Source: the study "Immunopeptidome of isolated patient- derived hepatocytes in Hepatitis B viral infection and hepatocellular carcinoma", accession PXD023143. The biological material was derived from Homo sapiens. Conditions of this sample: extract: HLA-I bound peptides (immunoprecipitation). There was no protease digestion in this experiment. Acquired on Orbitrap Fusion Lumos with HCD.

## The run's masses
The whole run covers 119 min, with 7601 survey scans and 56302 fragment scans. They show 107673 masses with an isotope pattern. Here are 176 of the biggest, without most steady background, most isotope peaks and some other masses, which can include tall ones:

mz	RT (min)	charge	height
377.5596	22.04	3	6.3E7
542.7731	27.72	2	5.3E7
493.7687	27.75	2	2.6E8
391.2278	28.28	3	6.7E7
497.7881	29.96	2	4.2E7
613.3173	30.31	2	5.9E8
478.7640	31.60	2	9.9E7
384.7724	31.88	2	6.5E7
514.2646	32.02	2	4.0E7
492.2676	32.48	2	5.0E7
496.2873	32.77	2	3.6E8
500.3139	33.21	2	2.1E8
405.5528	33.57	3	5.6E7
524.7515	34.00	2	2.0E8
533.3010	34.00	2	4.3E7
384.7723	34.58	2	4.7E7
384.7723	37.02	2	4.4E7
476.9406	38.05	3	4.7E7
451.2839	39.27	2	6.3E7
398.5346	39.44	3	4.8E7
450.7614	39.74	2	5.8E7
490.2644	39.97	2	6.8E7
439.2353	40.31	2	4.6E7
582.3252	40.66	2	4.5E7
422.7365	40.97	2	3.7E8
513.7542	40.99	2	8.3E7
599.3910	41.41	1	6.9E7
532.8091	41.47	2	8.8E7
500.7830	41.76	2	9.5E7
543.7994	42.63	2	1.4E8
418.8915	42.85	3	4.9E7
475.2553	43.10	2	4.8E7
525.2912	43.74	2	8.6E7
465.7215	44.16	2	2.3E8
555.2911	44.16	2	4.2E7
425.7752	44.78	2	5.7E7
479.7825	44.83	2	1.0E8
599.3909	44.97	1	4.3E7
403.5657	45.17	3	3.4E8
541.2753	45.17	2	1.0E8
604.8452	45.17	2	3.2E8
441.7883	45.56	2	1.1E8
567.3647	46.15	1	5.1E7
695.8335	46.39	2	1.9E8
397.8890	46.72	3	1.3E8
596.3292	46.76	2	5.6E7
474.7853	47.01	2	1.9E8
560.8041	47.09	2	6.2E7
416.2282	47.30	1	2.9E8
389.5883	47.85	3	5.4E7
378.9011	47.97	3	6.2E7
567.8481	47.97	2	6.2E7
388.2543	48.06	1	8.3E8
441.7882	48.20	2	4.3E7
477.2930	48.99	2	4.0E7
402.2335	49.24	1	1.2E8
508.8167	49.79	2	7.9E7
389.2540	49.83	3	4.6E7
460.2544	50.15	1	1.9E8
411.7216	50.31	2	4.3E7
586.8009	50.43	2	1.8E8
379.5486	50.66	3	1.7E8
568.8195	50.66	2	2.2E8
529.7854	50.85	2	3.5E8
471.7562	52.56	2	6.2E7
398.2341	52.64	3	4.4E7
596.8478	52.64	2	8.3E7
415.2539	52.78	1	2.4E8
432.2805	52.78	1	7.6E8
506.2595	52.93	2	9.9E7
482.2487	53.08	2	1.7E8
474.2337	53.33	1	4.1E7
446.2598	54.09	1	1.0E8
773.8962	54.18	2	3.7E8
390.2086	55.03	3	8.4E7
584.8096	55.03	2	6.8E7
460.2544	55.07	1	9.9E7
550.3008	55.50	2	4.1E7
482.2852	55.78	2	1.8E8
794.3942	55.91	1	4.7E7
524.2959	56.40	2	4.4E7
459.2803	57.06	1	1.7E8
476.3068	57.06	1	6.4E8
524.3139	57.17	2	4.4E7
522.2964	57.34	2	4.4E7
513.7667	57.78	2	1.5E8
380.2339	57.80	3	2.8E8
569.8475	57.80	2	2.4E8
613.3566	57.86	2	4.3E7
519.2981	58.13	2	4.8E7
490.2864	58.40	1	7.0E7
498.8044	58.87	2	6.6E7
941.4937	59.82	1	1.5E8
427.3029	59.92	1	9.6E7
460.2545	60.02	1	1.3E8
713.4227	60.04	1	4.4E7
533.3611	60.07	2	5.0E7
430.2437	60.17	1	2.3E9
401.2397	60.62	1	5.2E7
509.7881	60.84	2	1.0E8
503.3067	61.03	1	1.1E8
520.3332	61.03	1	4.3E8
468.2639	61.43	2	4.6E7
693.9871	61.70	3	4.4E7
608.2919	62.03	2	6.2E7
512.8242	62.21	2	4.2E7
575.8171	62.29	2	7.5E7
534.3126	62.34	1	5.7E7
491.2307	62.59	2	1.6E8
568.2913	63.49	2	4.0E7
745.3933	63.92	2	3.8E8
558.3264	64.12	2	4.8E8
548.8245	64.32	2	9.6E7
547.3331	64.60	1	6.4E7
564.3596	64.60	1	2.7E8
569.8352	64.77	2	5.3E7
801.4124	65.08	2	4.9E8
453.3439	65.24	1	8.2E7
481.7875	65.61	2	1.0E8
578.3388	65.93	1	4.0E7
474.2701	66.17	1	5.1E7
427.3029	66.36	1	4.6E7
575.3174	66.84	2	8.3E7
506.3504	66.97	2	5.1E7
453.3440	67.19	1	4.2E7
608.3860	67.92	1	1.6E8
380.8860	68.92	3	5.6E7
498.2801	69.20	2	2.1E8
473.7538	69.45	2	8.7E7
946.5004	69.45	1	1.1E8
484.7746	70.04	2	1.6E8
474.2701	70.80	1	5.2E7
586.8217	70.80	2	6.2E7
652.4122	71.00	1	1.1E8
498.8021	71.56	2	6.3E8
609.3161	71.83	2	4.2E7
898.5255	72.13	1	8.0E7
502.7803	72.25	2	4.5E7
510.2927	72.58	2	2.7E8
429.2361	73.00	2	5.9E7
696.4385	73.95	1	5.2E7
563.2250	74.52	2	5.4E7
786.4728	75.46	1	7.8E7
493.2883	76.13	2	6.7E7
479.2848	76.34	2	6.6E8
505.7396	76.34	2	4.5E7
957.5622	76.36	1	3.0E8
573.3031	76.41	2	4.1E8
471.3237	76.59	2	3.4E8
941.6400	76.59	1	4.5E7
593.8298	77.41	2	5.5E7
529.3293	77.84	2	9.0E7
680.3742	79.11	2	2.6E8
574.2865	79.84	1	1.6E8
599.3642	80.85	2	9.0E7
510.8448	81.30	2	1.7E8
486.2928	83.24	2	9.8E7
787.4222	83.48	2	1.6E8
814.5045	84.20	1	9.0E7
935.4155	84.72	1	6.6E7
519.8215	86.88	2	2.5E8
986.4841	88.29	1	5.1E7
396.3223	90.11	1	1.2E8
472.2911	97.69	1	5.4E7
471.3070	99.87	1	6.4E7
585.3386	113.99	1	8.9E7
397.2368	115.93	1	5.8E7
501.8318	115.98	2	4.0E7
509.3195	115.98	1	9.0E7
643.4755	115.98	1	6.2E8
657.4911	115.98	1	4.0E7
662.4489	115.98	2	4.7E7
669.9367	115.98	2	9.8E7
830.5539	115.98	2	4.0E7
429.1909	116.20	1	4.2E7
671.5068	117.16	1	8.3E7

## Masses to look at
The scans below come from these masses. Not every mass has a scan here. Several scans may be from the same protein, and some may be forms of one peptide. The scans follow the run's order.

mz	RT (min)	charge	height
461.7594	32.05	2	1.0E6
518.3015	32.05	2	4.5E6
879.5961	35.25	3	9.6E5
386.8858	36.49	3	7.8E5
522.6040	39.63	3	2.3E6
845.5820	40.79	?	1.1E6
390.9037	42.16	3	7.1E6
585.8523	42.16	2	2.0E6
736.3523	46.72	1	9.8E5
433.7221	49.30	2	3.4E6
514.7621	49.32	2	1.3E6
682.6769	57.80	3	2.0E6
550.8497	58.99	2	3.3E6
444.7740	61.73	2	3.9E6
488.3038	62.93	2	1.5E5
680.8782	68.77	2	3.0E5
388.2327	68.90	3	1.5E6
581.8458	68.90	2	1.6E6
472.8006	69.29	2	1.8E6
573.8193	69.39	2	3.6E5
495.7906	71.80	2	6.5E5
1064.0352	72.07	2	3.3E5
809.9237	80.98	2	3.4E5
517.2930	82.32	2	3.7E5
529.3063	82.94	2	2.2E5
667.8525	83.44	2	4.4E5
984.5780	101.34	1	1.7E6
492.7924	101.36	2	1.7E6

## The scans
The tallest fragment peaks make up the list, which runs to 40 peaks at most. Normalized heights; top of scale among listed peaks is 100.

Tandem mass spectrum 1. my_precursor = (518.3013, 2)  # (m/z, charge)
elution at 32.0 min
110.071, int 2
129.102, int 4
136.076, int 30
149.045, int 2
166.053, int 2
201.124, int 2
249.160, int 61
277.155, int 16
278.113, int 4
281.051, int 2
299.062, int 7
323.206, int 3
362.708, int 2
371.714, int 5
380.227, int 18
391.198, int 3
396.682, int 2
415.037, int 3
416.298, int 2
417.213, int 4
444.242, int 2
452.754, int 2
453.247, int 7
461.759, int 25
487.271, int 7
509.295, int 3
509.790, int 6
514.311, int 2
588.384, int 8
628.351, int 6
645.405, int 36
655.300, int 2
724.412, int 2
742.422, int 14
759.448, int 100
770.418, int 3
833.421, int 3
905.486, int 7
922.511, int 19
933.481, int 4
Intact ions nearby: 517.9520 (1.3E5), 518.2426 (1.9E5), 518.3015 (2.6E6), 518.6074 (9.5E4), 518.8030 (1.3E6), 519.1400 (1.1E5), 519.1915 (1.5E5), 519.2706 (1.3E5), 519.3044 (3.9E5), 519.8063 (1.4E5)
Candidate peptides:
* LYNGATRKL, probability 99%
Protein: DnaJ homolog subfamily A member 1 (DNAJA1, P31689)
Peak labels: 136.076 [imm. Y] | 249.160 [a(2)] | 277.155 [b(2)] | 278.113 [int. YN] | 323.206 [y(6)^2] | 371.714 [y(7)-NH3^2] | 380.227 [y(7)^2] | 391.198 [b(3)] | 416.298 [y(3)] | 444.242 [b(8)-NH3^2] | 452.754 [b(8)^2] | 453.247 [y(8)-NH3^2] | 461.759 [y(8)^2] | 509.295 [precursor-H2O^2] | 509.790 [precursor-NH3^2] | 588.384 [y(5)] | 645.405 [y(6)] | 742.422 [y(7)-NH3] | 759.448 [y(7)] | 905.486 [y(8)-NH3] | 922.511 [y(8)]

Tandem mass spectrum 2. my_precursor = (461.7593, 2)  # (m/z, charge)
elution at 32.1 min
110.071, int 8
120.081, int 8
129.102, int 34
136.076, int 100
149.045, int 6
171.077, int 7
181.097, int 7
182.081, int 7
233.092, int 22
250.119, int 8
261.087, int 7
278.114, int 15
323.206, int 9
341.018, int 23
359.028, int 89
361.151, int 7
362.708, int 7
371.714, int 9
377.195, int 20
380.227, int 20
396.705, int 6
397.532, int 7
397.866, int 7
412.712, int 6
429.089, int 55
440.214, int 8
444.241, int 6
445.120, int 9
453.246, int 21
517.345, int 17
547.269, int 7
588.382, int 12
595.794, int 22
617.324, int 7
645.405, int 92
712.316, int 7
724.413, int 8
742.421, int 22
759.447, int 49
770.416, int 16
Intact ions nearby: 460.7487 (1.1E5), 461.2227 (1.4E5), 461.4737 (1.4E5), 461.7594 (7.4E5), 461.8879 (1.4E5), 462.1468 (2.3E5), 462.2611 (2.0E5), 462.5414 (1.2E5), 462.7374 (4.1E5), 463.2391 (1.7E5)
Compared with scan 1, this peptide measures about 113.08 Da lighter. Recurring here: that scan's y(5), y(6), y(6)^2, y(7) and y(7)^2. Shifted by that mass: that scan's b(3) to 278.114 (b(2) here).
Candidate peptides:
* YNGATRKL, probability 99%
Protein: DnaJ homolog subfamily A member 1 (DNAJA1, P31689)
Peak labels: 136.076 [imm. Y] | 250.119 [a(2)] | 261.087 [b(2)-NH3] | 278.114 [b(2)] | 323.206 [y(6)^2] | 371.714 [y(7)-NH3^2] | 380.227 [y(7)^2] | 453.246 [precursor-NH3^2] | 517.345 [y(4)] | 588.382 [y(5)] | 645.405 [y(6)] | 742.421 [y(7)-NH3] | 759.447 [y(7)]

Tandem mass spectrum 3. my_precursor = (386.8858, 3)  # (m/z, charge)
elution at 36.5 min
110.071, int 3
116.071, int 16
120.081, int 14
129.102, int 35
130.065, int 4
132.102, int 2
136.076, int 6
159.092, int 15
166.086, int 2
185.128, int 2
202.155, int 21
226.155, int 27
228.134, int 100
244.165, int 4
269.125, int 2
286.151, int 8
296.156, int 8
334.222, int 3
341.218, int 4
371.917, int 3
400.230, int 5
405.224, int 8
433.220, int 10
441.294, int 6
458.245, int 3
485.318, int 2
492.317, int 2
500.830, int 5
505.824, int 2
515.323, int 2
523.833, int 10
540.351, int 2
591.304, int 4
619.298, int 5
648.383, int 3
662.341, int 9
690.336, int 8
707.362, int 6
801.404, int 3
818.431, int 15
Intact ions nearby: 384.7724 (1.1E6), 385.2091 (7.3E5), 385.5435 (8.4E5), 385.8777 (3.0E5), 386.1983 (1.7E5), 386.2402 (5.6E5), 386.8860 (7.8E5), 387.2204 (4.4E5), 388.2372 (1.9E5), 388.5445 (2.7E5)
Candidate peptides:
* REFWAKPKP, probability 99%
Protein: HIG1 domain family member 1A, mitochondrial (HIGD1A, Q9Y241)
Peak labels: 116.071 [y(1)] | 120.081 [imm. F] | 159.092 [imm. W] | 226.155 [y(2)-H2O] | 244.165 [y(2)] | 269.125 [b(2)-NH3] | 286.151 [b(2)] | 341.218 [y(3)] | 405.224 [a(3)] | 433.220 [b(3)] | 458.245 [b(7)^2] | 540.351 [y(5)] | 591.304 [a(4)] | 619.298 [b(4)] | 662.341 [a(5)] | 690.336 [b(5)] | 801.404 [b(6)-NH3] | 818.431 [b(6)]

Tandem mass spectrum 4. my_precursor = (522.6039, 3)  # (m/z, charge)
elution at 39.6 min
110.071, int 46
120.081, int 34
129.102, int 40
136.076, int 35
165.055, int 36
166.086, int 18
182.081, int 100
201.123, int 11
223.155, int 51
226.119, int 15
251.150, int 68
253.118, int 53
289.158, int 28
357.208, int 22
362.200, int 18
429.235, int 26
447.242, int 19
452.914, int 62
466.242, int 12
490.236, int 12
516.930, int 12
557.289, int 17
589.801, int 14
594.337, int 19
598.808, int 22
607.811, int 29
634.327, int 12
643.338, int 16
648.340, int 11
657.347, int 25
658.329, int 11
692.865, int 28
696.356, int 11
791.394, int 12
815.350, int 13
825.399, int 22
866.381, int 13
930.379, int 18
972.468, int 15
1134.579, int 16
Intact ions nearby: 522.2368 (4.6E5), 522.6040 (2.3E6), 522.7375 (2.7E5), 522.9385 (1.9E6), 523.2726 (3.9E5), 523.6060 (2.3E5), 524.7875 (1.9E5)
Candidate peptides:
* HLTNKFEDKTVAY, probability 99%
Protein: Protein disulfide-isomerase A3 (PDIA3, P30101)
Peak labels: 110.071 [imm. H] | 120.081 [imm. F] | 136.076 [imm. Y] | 182.081 [y(1)] | 201.123 [int. TV] | 223.155 [a(2)] | 251.150 [b(2)] | 253.118 [y(2)] | 289.158 [b(5)-NH3^2] | 362.200 [b(6)-H2O^2] | 466.242 [b(4)] | 516.930 [precursor-NH3^3] | 557.289 [b(9)^2] | 594.337 [b(5)] | 598.808 [b(10)-H2O^2] | 607.811 [b(10)^2] | 648.340 [b(11)-H2O^2] | 657.347 [b(11)^2] | 658.329 [y(11)^2] | 692.865 [b(12)^2] | 696.356 [y(6)] | 825.399 [y(7)] | 972.468 [y(8)]

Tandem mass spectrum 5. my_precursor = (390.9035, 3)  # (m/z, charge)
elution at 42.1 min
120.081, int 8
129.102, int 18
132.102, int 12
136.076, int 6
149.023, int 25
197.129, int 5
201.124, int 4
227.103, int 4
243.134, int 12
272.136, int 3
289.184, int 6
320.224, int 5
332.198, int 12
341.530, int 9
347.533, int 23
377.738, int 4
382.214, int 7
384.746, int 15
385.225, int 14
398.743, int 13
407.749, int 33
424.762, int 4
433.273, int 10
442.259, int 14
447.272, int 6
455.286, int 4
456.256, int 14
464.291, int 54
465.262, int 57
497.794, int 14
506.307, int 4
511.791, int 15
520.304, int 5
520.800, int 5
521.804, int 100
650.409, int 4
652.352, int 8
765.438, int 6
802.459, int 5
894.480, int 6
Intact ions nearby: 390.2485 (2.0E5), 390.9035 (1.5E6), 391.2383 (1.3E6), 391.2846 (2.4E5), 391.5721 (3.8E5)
Candidate peptides:
* KDLRRQLEL, probability 99%
Protein: Serine-protein kinase ATM (ATM, Q13315)
Peak labels: 132.102 [y(1)] | 227.103 [b(2)-NH3] | 243.134 [y(2)-H2O] | 385.225 [precursor-NH3^3] | 398.743 [y(6)-H2O^2] | 407.749 [y(6)^2] | 447.272 [b(7)-NH3^2] | 455.286 [y(7)-H2O^2] | 464.291 [y(7)^2] | 511.791 [b(8)-NH3^2] | 520.304 [b(8)^2] | 521.804 [y(8)^2]

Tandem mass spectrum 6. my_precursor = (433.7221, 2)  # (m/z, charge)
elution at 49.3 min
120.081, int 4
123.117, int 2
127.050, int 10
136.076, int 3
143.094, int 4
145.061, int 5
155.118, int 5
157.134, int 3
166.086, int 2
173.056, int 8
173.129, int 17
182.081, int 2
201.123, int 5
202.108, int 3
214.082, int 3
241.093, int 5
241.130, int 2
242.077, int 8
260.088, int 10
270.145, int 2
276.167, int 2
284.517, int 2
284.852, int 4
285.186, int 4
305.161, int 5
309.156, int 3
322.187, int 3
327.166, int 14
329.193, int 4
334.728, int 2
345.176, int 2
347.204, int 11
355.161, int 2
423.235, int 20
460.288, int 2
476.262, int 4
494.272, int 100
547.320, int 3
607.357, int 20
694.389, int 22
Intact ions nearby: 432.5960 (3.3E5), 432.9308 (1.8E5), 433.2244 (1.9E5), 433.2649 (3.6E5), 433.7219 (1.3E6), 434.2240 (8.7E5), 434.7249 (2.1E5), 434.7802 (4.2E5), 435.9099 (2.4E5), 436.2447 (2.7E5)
Candidate peptides:
* GDSLATRF, probability 99%
Protein: TAF6-like RNA polymerase II p300/CBP-associated factor-associated factor 65 kDa subunit 6L (TAF6L, Q9Y6J9)
Peak labels: 120.081 [imm. F] | 145.061 [a(2)] | 166.086 [y(1)] | 173.056 [b(2)] | 173.129 [int. SL-CO] | 201.123 [int. SL] | 242.077 [b(3)-H2O] | 260.088 [b(3)] | 305.161 [y(2)-NH3] | 322.187 [y(2)] | 329.193 [int. ATR] | 355.161 [b(4)-H2O] | 423.235 [y(3)] | 476.262 [y(4)-H2O] | 494.272 [y(4)] | 607.357 [y(5)] | 694.389 [y(6)]

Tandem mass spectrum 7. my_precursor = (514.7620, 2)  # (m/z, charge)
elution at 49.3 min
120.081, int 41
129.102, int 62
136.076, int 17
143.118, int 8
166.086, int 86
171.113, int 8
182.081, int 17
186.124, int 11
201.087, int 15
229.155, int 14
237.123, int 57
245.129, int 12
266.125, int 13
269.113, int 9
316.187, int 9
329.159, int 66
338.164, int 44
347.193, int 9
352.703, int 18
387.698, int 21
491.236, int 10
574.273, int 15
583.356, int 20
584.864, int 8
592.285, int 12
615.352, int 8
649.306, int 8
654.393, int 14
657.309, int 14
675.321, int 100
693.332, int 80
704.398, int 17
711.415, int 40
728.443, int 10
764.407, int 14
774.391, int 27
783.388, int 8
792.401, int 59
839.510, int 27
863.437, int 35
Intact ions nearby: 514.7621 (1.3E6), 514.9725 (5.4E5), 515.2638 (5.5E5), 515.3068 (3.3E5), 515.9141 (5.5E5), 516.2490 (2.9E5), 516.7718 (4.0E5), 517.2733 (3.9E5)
Candidate peptides:
* HQGPATTVAF, probability 99%
Protein: POC1 centriolar protein homolog A (POC1A, Q8NBT0)
Peak labels: 120.081 [imm. F] | 143.118 [int. VA-CO] | 166.086 [y(1)] | 171.113 [int. VA] | 237.123 [y(2)] | 266.125 [b(2)] | 338.164 [b(7)-H2O^2] | 387.698 [b(8)-H2O^2] | 491.236 [b(5)] | 574.273 [b(6)-H2O] | 592.285 [b(6)] | 675.321 [b(7)-H2O] | 693.332 [b(7)] | 764.407 [a(8)] | 774.391 [b(8)-H2O] | 792.401 [b(8)] | 863.437 [b(9)]
Likely also present: ARLLEAGKPFIKEA, 3+, precursor 514.97. Ions: 347.193 [y(3)] | 583.356 [b(5)] | 654.393 [b(6)] | 704.398 [y(6)] | 711.415 [b(7)] | 839.510 [b(8)]

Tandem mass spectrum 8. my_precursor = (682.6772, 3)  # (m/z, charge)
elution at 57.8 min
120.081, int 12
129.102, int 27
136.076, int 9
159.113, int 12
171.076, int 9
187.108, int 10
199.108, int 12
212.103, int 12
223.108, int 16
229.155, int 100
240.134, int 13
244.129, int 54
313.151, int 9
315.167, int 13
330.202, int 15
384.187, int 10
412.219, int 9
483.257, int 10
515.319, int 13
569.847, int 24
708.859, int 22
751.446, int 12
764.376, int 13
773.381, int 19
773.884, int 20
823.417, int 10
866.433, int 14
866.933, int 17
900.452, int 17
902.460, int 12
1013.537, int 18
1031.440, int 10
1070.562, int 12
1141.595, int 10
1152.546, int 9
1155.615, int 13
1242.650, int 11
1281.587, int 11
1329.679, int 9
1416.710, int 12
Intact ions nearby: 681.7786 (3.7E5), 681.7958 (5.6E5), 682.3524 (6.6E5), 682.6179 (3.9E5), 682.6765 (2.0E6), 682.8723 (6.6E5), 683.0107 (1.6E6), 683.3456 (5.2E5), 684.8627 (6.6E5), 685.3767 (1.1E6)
Candidate peptides:
* SGVASVESSSGEAFHVGKTPI, probability 99%
Protein: Alpha-2-HS-glycoprotein (AHSG, P12763, Bos taurus), a common contaminant
Peak labels: 120.081 [imm. F] | 159.113 [int. SV-CO] | 187.108 [int. SV] | 199.108 [int. TP] | 229.155 [y(2)] | 244.129 [b(3)] | 315.167 [b(4)] | 330.202 [y(3)] | 384.187 [b(5)-H2O] | 483.257 [b(6)-H2O] | 515.319 [y(5)] | 708.859 [y(14)^2] | 751.446 [y(7)] | 764.376 [y(15)-H2O^2] | 773.381 [y(15)^2] | 773.884 [y(15)^2+i] | 866.433 [y(17)^2] | 866.933 [y(17)^2+i] | 1155.615 [y(11)] | 1242.650 [y(12)] | 1329.679 [y(13)] | 1416.710 [y(14)]
Likely also present: TSNVAREAALGAGF, 2+, precursor 682.35. Ions: 223.108 [y(2)] | 900.452 [b(9)] | 1013.537 [b(10)] | 1070.562 [b(11)] | 1141.595 [b(12)]

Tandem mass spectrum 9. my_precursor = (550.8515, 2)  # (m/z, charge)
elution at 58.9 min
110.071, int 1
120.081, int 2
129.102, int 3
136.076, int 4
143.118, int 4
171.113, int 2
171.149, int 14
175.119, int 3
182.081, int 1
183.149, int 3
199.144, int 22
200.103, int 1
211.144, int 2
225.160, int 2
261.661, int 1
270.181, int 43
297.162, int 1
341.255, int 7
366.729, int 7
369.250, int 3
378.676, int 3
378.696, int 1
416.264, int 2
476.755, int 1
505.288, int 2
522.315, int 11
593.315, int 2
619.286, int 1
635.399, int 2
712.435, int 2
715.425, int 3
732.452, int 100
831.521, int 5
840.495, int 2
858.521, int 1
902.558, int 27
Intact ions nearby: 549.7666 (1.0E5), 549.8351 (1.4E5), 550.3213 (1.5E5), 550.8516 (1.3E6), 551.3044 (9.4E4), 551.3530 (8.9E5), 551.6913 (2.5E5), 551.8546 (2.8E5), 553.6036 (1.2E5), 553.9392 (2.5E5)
Candidate peptides:
* VVAVPLPLHR, probability 99%
Protein: Alpha-2-HS-glycoprotein (AHSG, P12763, Bos taurus), a common contaminant
Peak labels: 110.071 [imm. H] | 143.118 [int. VA-CO] | 171.113 [int. VA] | 171.149 [a(2)] | 175.119 [y(1)] | 183.149 [int. PL-CO] | 199.144 [b(2)] | 211.144 [int. PL] | 270.181 [b(3)] | 341.255 [a(4)] | 366.729 [y(6)^2] | 369.250 [b(4)] | 416.264 [y(7)^2] | 505.288 [y(4)-NH3] | 522.315 [y(4)] | 635.399 [y(5)] | 715.425 [y(6)-NH3] | 732.452 [y(6)] | 831.521 [y(7)] | 902.558 [y(8)]

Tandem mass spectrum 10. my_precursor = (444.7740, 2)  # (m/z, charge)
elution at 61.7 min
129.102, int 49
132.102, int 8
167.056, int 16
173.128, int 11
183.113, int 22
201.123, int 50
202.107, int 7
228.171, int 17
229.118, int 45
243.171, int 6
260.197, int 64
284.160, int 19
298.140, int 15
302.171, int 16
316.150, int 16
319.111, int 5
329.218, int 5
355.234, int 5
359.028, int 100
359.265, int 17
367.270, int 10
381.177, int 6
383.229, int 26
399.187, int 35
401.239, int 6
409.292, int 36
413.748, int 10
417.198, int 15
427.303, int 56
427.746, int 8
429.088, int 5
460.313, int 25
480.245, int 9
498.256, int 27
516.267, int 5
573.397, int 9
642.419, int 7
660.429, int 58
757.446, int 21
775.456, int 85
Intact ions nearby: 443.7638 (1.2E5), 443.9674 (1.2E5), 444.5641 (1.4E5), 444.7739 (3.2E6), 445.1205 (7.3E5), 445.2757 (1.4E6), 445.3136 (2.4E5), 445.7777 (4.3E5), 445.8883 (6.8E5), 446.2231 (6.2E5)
Candidate peptides:
* IDSLTVKI, probability 98%
Protein: Dolichyl-diphosphooligosaccharide--protein glycosyltransferase subunit 1 (RPN1, P04843)
Peak labels: 132.102 [y(1)] | 201.123 [a(2)] | 228.171 [int. VK] | 229.118 [b(2)] | 243.171 [y(2)-NH3] | 260.197 [y(2)] | 284.160 [int. SLT-H2O] | 298.140 [b(3)-H2O] | 302.171 [int. SLT] | 316.150 [b(3)] | 329.218 [int. TVK] | 359.265 [y(3)] | 401.239 [int. SLTV] | 417.198 [int. DSLT] | 460.313 [y(4)] | 573.397 [y(5)] | 642.419 [y(6)-H2O] | 660.429 [y(6)] | 757.446 [b(7)] | 775.456 [y(7)]

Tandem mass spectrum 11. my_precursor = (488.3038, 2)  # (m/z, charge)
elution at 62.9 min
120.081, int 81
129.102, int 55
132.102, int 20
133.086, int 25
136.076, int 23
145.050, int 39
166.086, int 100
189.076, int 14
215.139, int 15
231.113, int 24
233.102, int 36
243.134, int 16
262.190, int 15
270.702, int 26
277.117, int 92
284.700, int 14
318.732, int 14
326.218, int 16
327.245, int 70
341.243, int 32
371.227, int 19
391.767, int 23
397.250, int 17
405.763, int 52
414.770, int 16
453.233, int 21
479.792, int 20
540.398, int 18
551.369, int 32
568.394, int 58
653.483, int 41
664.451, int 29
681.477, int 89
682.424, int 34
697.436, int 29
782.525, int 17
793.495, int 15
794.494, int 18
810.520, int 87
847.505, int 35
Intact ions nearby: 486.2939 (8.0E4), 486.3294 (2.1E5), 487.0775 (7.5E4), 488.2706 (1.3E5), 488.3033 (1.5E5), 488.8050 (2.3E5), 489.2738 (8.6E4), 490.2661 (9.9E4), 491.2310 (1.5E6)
Candidate peptides:
* KGRLIIEF, probability 90%
Protein: DnaJ homolog subfamily A member 1 (DNAJA1, P31689)
Peak labels: 120.081 [imm. F] | 166.086 [y(1)] | 215.139 [int. IE-CO] | 243.134 [int. IE] | 277.117 [y(2)-H2O] | 284.700 [b(5)^2] | 341.243 [b(6)^2] | 397.250 [b(7)-NH3^2] | 405.763 [b(7)^2] | 479.792 [precursor-NH3^2] | 540.398 [a(5)] | 551.369 [b(5)-NH3] | 568.394 [b(5)] | 653.483 [a(6)] | 664.451 [b(6)-NH3] | 681.477 [b(6)] | 782.525 [a(7)] | 793.495 [b(7)-NH3] | 810.520 [b(7)] | 847.505 [y(7)]

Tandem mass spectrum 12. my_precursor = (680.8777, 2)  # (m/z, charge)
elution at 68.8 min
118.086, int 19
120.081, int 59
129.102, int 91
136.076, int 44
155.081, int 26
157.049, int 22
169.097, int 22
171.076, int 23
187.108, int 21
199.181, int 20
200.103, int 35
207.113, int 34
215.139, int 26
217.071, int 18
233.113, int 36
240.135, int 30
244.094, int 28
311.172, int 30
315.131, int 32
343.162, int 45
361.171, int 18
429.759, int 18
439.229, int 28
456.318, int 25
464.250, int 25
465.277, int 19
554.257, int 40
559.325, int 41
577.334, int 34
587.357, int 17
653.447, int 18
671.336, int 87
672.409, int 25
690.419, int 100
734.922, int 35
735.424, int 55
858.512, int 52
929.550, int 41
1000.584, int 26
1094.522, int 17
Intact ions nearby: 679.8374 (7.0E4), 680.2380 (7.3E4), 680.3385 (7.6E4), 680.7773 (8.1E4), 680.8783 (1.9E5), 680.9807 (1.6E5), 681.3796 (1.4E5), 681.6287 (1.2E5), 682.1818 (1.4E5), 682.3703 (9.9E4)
Candidate peptides:
* SFKTILPAAAQDV, probability 99%
Protein: Dolichyl-diphosphooligosaccharide--protein glycosyltransferase subunit 1 (RPN1, P04843)
Peak labels: 118.086 [y(1)] | 120.081 [imm. F] | 169.097 [int. PA] | 200.103 [int. AQ] | 207.113 [a(2)] | 215.139 [int. TI] | 233.113 [y(2)] | 240.135 [int. PAA] | 244.094 [int. QD] | 311.172 [int. PAAA] | 315.131 [int. AQD] | 343.162 [y(3)-H2O] | 361.171 [y(3)] | 429.759 [b(8)^2] | 439.229 [int. PAAAQ] | 456.318 [int. KTIL] | 464.250 [b(4)] | 465.277 [b(9)^2] | 554.257 [int. PAAAQD] | 559.325 [b(5)-H2O] | 577.334 [b(5)] | 671.336 [y(7)] | 672.409 [b(6)-H2O] | 690.419 [b(6)] | 858.512 [b(8)] | 929.550 [b(9)] | 1000.584 [b(10)]

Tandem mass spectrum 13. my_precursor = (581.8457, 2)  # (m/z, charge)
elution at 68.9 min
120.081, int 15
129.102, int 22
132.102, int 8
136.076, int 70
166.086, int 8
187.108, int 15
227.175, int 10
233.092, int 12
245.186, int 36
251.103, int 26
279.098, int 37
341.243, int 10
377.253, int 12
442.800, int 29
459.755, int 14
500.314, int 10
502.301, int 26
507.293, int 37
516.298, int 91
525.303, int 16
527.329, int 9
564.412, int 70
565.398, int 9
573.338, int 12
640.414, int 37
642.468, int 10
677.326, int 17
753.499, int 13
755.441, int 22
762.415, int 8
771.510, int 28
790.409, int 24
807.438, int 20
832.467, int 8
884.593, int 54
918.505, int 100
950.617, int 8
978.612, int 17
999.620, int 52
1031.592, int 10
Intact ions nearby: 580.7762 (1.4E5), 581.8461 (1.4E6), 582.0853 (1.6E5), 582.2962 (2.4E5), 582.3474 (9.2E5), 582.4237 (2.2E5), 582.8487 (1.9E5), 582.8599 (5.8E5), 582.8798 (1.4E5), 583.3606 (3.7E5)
Candidate peptides:
* YDLERIKLL, probability 99%
Protein: E3 ubiquitin-protein ligase MIB1 (MIB1, Q86YT6)
Peak labels: 132.102 [y(1)] | 136.076 [imm. Y] | 227.175 [y(2)-H2O] | 245.186 [y(2)] | 251.103 [a(2)] | 279.098 [b(2)] | 377.253 [y(6)-H2O^2] | 442.800 [y(7)^2] | 459.755 [b(7)^2] | 500.314 [y(8)^2] | 507.293 [b(8)-H2O^2] | 516.298 [b(8)^2] | 527.329 [int. ERIK] | 573.338 [precursor-NH3^2] | 642.468 [y(5)] | 677.326 [b(5)] | 753.499 [y(6)-H2O] | 762.415 [a(6)] | 771.510 [y(6)] | 790.409 [b(6)] | 884.593 [y(7)] | 918.505 [b(7)] | 999.620 [y(8)] | 1031.592 [b(8)]

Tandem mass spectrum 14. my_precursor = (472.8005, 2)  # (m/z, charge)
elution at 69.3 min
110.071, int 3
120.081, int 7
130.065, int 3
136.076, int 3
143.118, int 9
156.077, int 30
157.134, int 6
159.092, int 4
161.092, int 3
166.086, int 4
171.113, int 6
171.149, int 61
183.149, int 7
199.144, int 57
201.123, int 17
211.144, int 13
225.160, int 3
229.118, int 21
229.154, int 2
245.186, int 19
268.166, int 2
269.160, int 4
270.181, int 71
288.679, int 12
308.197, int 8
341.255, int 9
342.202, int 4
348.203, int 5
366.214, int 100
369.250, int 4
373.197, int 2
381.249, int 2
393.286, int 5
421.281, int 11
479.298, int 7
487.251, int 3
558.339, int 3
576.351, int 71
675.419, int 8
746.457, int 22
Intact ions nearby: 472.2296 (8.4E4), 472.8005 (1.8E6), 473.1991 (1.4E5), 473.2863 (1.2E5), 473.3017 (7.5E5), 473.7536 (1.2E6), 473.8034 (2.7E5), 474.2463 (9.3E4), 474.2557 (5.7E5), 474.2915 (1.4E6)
Compared with scan 9, this peptide measures about 156.10 Da lighter. Shared peaks include scan 9's b(2), b(3) and b(4). Moved by the same mass, divided by the ion's charge: that scan's y(4) to 366.214 (y(3) here), y(5) to 479.298 (y(4) here), y(6) to 576.351 (y(5) here), y(6)^2 to 288.679 (y(5)^2 here), y(7) to 675.419 (y(6) here).
Candidate peptides:
* VVAVPLPLH, probability 99%
Protein: Alpha-2-HS-glycoprotein (AHSG, P12763, Bos taurus), a common contaminant
Peak labels: 110.071 [imm. H] | 143.118 [int. VA-CO] | 156.077 [y(1)] | 171.113 [int. VA] | 171.149 [a(2)] | 183.149 [int. PL-CO] | 199.144 [b(2)] | 211.144 [int. PL] | 268.166 [int. AVP] | 269.160 [y(2)] | 270.181 [b(3)] | 288.679 [y(5)^2] | 308.197 [int. PLP] | 341.255 [a(4)] | 348.203 [y(3)-H2O] | 366.214 [y(3)] | 369.250 [b(4)] | 381.249 [int. AVPL] | 421.281 [int. PLPL] | 479.298 [y(4)] | 576.351 [y(5)] | 675.419 [y(6)] | 746.457 [y(7)]

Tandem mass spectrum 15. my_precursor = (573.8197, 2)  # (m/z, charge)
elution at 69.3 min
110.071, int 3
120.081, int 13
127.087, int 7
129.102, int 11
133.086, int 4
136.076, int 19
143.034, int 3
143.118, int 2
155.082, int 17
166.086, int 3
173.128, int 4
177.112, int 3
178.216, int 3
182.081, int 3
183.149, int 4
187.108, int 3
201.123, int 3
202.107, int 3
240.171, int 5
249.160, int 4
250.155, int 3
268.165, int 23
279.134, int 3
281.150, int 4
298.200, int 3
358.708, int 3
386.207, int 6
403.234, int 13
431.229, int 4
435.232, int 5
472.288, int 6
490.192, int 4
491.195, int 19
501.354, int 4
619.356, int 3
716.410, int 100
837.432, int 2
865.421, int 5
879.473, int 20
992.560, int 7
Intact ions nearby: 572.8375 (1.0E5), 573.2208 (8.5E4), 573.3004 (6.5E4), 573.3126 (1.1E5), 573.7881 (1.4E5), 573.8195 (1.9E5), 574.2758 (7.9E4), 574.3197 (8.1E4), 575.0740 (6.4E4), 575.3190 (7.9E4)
Candidate peptides:
* GPLYPFPRTV, probability 95%
Protein: Hematopoietically-expressed homeobox protein HHEX (HHEX, Q03014)
Peak labels: 120.081 [imm. F] | 127.087 [a(2)] | 136.076 [imm. Y] | 155.082 [b(2)] | 201.123 [y(2)-H2O] | 240.171 [a(3)] | 250.155 [b(3)-H2O] | 268.165 [b(3)] | 358.708 [y(6)^2] | 403.234 [a(4)] | 431.229 [b(4)] | 472.288 [y(4)] | 619.356 [y(5)] | 716.410 [y(6)] | 879.473 [y(7)] | 992.560 [y(8)]

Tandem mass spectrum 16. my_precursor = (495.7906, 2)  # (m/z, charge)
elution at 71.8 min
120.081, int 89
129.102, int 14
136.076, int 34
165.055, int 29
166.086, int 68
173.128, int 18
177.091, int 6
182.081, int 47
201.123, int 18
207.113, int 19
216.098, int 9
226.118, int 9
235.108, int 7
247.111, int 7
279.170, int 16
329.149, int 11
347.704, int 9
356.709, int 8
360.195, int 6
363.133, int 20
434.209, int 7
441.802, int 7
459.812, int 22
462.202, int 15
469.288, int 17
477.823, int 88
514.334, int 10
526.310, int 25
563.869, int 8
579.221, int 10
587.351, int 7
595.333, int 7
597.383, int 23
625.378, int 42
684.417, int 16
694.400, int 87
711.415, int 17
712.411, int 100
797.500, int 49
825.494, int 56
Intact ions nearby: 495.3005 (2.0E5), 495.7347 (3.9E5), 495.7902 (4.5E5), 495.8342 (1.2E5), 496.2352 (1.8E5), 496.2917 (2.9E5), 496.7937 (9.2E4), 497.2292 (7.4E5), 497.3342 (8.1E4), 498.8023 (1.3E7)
Candidate peptides:
* RQALGVSLF, probability 99%
Protein: Inositol-tetrakisphosphate 1-kinase (ITPK1, Q13572)
Peak labels: 120.081 [imm. F] | 166.086 [y(1)] | 173.128 [int. SL-CO] | 201.123 [int. SL] | 279.170 [y(2)] | 347.704 [b(7)-H2O^2] | 356.709 [b(7)^2] | 469.288 [b(4)] | 526.310 [b(5)] | 597.383 [a(6)] | 625.378 [b(6)] | 684.417 [a(7)] | 694.400 [b(7)-H2O] | 712.411 [b(7)] | 797.500 [a(8)] | 825.494 [b(8)]

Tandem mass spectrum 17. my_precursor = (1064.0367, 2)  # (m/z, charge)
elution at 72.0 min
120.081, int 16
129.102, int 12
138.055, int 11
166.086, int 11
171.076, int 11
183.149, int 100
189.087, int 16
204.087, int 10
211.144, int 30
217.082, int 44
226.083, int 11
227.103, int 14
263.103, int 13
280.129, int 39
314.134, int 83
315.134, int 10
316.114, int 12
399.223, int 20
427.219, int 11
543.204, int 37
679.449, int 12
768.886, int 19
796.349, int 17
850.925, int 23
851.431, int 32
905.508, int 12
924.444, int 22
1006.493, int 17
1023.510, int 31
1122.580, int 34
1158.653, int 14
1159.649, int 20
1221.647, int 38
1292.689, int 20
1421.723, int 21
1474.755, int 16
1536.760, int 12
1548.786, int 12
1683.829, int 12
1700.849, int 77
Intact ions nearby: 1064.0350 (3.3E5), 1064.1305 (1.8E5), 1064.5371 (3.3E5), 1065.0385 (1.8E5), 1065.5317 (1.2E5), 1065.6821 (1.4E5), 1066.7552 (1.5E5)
Candidate peptides:
* SEPIPESNDGPVKVVVAENF, probability 90%
Protein: Protein disulfide-isomerase A3 (PDIA3, P30101)
Peak labels: 120.081 [imm. F] | 166.086 [y(1)] | 183.149 [int. PI-CO] | 189.087 [a(2)] | 211.144 [int. PI] | 217.082 [b(2)] | 227.103 [int. EP] | 263.103 [y(2)-NH3] | 280.129 [y(2)] | 314.134 [b(3)] | 399.223 [a(4)] | 427.219 [b(4)] | 543.204 [int. PESND] | 850.925 [y(16)^2] | 851.431 [b(17)-NH3^2] | 905.508 [y(8)] | 1158.653 [y(11)] | 1159.649 [y(11)+i] | 1474.755 [y(14)] | 1548.786 [b(15)] | 1683.829 [y(16)-NH3] | 1700.849 [y(16)]

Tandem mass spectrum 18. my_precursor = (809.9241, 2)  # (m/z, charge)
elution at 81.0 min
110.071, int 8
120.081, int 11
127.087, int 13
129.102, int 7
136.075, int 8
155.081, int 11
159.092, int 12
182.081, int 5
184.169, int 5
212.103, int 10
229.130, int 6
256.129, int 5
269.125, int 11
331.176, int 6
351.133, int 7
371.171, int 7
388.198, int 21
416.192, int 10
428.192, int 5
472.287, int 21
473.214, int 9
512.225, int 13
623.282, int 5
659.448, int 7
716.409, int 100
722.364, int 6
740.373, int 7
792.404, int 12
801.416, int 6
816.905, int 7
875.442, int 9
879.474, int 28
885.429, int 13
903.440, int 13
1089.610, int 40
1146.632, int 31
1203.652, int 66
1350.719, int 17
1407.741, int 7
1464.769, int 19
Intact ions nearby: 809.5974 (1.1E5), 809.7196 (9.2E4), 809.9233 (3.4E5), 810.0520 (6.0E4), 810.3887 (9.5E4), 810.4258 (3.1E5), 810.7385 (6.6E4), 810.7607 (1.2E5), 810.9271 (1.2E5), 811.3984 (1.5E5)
Compared with scan 15, this peptide measures about 472.21 Da heavier. Recurring here: scan 15's b(2), y(4), y(6) and y(7). Shifted by that mass: scan 15's b(3) to 740.373 (b(9) here), b(4) to 903.440 (b(10) here), y(8) to 1464.769 (y(14) here).
Candidate peptides:
* GPGGFGGPLYPFPRTV, probability 99%
Protein: Hematopoietically-expressed homeobox protein HHEX (HHEX, Q03014)
Peak labels: 120.081 [imm. F] | 127.087 [a(2)] | 136.075 [imm. Y] | 155.081 [b(2)] | 212.103 [b(3)] | 269.125 [b(4)] | 388.198 [a(5)] | 416.192 [b(5)] | 472.287 [y(4)] | 473.214 [b(6)] | 512.225 [b(7)-H2O] | 716.409 [y(6)] | 722.364 [b(9)-H2O] | 740.373 [b(9)] | 801.416 [precursor-NH3^2] | 875.442 [a(10)] | 879.474 [y(7)] | 885.429 [b(10)-H2O] | 903.440 [b(10)] | 1089.610 [y(9)] | 1146.632 [y(10)] | 1203.652 [y(11)] | 1350.719 [y(12)] | 1407.741 [y(13)] | 1464.769 [y(14)]

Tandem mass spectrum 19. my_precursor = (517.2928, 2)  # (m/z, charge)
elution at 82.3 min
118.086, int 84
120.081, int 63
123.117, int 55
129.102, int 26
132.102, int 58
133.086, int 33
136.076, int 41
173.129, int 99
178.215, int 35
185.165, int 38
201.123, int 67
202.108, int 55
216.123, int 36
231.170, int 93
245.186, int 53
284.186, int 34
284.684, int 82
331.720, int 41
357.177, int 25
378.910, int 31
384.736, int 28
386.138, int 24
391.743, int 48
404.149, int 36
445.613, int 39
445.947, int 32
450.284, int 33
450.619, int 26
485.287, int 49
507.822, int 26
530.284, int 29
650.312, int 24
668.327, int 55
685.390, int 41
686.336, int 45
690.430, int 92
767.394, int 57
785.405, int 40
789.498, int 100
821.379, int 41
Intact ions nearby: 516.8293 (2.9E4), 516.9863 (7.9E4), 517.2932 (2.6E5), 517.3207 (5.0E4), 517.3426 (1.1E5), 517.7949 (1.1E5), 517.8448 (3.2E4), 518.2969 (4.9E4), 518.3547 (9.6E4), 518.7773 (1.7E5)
Candidate peptides:
* SLLDTSSVLV, probability 90%
Protein: 3-hydroxy-3-methylglutaryl-coenzyme A reductase (HMGCR, P04035)
Peak labels: 118.086 [y(1)] | 173.129 [a(2)] | 201.123 [b(2)] | 231.170 [y(2)] | 530.284 [b(5)] | 686.336 [b(7)-H2O] | 785.405 [b(8)-H2O]

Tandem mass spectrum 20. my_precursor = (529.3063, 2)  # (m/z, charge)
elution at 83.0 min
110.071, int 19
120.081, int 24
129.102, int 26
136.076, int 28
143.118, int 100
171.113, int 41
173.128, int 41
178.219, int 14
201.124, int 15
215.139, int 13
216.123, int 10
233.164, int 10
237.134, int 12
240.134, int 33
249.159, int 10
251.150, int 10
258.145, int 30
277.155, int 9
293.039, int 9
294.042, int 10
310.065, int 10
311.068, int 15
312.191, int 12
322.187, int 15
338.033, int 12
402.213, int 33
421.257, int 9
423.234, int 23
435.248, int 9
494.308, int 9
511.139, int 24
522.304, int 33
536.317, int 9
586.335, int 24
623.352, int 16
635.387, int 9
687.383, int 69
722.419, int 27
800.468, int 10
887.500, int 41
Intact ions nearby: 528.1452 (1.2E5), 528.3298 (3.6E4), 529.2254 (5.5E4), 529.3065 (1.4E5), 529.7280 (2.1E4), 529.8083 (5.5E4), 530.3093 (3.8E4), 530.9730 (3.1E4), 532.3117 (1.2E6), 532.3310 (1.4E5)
Candidate peptides:
* GLSLTAIHVF, probability 99%
Protein: Protein phosphatase 1 regulatory subunit 3C (PPP1R3C, Q9UQK1)
Peak labels: 110.071 [imm. H] | 120.081 [imm. F] | 143.118 [a(2)] | 171.113 [b(2)] | 173.128 [int. LS-CO] | 201.124 [int. LS] | 215.139 [int. LT] | 237.134 [int. HV] | 240.134 [b(3)-H2O] | 251.150 [int. IH] | 258.145 [b(3)] | 322.187 [int. AIH] | 402.213 [y(3)] | 421.257 [int. AIHV] | 423.234 [int. TAIH] | 435.248 [y(8)-H2O^2] | 586.335 [y(5)] | 687.383 [y(6)] | 800.468 [y(7)] | 887.500 [y(8)]

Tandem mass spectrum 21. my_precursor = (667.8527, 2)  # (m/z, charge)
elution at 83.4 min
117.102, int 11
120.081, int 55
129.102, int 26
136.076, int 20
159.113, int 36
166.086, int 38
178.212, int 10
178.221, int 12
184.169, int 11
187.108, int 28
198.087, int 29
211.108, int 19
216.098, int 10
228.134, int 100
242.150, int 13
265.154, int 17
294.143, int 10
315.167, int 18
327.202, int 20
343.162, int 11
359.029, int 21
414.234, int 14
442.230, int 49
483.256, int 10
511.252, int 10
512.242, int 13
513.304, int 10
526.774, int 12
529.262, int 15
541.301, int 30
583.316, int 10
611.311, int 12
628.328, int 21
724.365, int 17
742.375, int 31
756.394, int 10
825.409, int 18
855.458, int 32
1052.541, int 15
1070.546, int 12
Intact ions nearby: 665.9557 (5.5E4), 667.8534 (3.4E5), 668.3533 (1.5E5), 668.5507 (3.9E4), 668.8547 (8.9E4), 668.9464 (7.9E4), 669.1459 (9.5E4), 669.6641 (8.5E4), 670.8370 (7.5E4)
Candidate peptides:
* VQVDVSNLQSVF, probability 99%
Protein: 3-keto-steroid reductase/17-beta-hydroxysteroid dehydrogenase 7 (HSD17B7, P56937)
Peak labels: 120.081 [imm. F] | 159.113 [int. VS-CO] | 166.086 [y(1)] | 187.108 [int. VS] | 198.087 [int. QS-H2O] | 211.108 [b(2)-NH3] | 216.098 [int. QS] | 228.134 [b(2)] | 242.150 [int. LQ] | 265.154 [y(2)] | 315.167 [int. SNL] | 327.202 [b(3)] | 343.162 [int. QVD] | 414.234 [a(4)] | 442.230 [b(4)] | 513.304 [a(5)] | 541.301 [b(5)] | 628.328 [b(6)] | 724.365 [b(7)-H2O] | 742.375 [b(7)] | 855.458 [b(8)] | 1052.541 [b(10)-H2O] | 1070.546 [b(10)]

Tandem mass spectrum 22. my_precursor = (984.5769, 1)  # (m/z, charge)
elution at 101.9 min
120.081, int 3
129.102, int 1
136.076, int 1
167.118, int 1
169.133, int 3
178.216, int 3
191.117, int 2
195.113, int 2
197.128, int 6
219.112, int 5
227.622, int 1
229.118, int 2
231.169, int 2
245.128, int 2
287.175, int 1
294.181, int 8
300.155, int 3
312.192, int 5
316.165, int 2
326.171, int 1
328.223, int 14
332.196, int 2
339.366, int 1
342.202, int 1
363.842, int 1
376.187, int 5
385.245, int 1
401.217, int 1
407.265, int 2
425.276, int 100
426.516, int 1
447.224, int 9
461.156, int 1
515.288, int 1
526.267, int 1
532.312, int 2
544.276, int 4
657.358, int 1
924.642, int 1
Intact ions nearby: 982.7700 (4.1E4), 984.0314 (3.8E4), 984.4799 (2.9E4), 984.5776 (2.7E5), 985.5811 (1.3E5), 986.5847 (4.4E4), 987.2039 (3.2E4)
Candidate peptides:
* FAIDLPPVI, probability 99%
Protein: Protein phosphatase 1 regulatory subunit 3C (PPP1R3C, Q9UQK1)
Peak labels: 120.081 [imm. F] | 167.118 [int. PP-CO] | 169.133 [int. PV-CO] | 191.117 [a(2)] | 195.113 [int. PP] | 197.128 [int. PV] | 219.112 [b(2)] | 229.118 [int. ID] | 231.169 [y(2)] | 294.181 [int. PPV] | 300.155 [int. AID] | 326.171 [int. DLP] | 328.223 [y(3)] | 332.196 [b(3)] | 342.202 [int. IDL] | 407.265 [y(4)-H2O] | 425.276 [y(4)] | 447.224 [b(4)] | 657.358 [b(6)]

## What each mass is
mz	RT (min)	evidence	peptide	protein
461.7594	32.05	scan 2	YNGATRKL	DNAJA1
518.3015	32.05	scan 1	LYNGATRKL	DNAJA1
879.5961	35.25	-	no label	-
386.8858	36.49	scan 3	REFWAKPKP	HIGD1A
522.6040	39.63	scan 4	HLTNKFEDKTVAY	PDIA3
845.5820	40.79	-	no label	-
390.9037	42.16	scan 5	KDLRRQLEL	ATM
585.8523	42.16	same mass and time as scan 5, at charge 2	KDLRRQLEL	ATM
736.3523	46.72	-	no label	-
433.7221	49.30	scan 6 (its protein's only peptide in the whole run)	GDSLATRF	TAF6L (rests on one peptide)
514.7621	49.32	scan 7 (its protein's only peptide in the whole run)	HQGPATTVAF	POC1A (rests on one peptide)
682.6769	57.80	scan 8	SGVASVESSSGEAFHVGKTPI	AHSG of Bos taurus, a contaminant
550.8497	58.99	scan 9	VVAVPLPLHR	AHSG of Bos taurus, a contaminant
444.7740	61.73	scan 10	IDSLTVKI	RPN1
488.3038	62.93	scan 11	KGRLIIEF	DNAJA1
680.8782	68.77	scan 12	SFKTILPAAAQDV	RPN1
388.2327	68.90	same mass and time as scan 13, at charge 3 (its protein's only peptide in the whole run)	YDLERIKLL	MIB1 (rests on one peptide)
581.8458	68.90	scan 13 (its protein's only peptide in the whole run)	YDLERIKLL	MIB1 (rests on one peptide)
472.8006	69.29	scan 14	VVAVPLPLH	AHSG of Bos taurus, a contaminant
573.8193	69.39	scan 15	GPLYPFPRTV	HHEX
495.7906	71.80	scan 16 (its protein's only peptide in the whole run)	RQALGVSLF	ITPK1 (rests on one peptide)
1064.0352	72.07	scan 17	SEPIPESNDGPVKVVVAENF	PDIA3
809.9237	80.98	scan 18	GPGGFGGPLYPFPRTV	HHEX
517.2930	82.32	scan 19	SLLDTSSVLV	HMGCR
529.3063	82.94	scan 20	GLSLTAIHVF	PPP1R3C
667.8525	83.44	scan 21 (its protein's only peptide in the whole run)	VQVDVSNLQSVF	HSD17B7 (rests on one peptide)
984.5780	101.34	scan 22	FAIDLPPVI	PPP1R3C
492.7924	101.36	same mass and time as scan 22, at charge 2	FAIDLPPVI	PPP1R3C

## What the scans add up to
- Scans 1, 2 and 11: 3 peptides of DnaJ homolog subfamily A member 1 (DNAJA1, P31689). These scans cover residues 118-126 and 317-324 of its 397 residues.
- Scans 4 and 17: 2 peptides of Protein disulfide-isomerase A3 (PDIA3, P30101). These scans cover residues 210-222 and 367-386 of its 505 residues.
- Scans 8, 9 and 14: 3 peptides of Alpha-2-HS-glycoprotein (AHSG, P12763, Bos taurus), a common contaminant. These scans cover residues 297-306 and 316-336 of its 359 residues.
- Scans 10 and 12: 2 peptides of Dolichyl-diphosphooligosaccharide--protein glycosyltransferase subunit 1 (RPN1, P04843). These scans cover residues 279-291 and 365-372 of its 607 residues.
- Scans 15 and 18: 2 peptides of Hematopoietically-expressed homeobox protein HHEX (HHEX, Q03014). These scans cover residues 92-107 of its 270 residues.
- Scans 20 and 22: 2 peptides of Protein phosphatase 1 regulatory subunit 3C (PPP1R3C, Q9UQK1). These scans cover residues 92-101 and 218-226 of its 317 residues.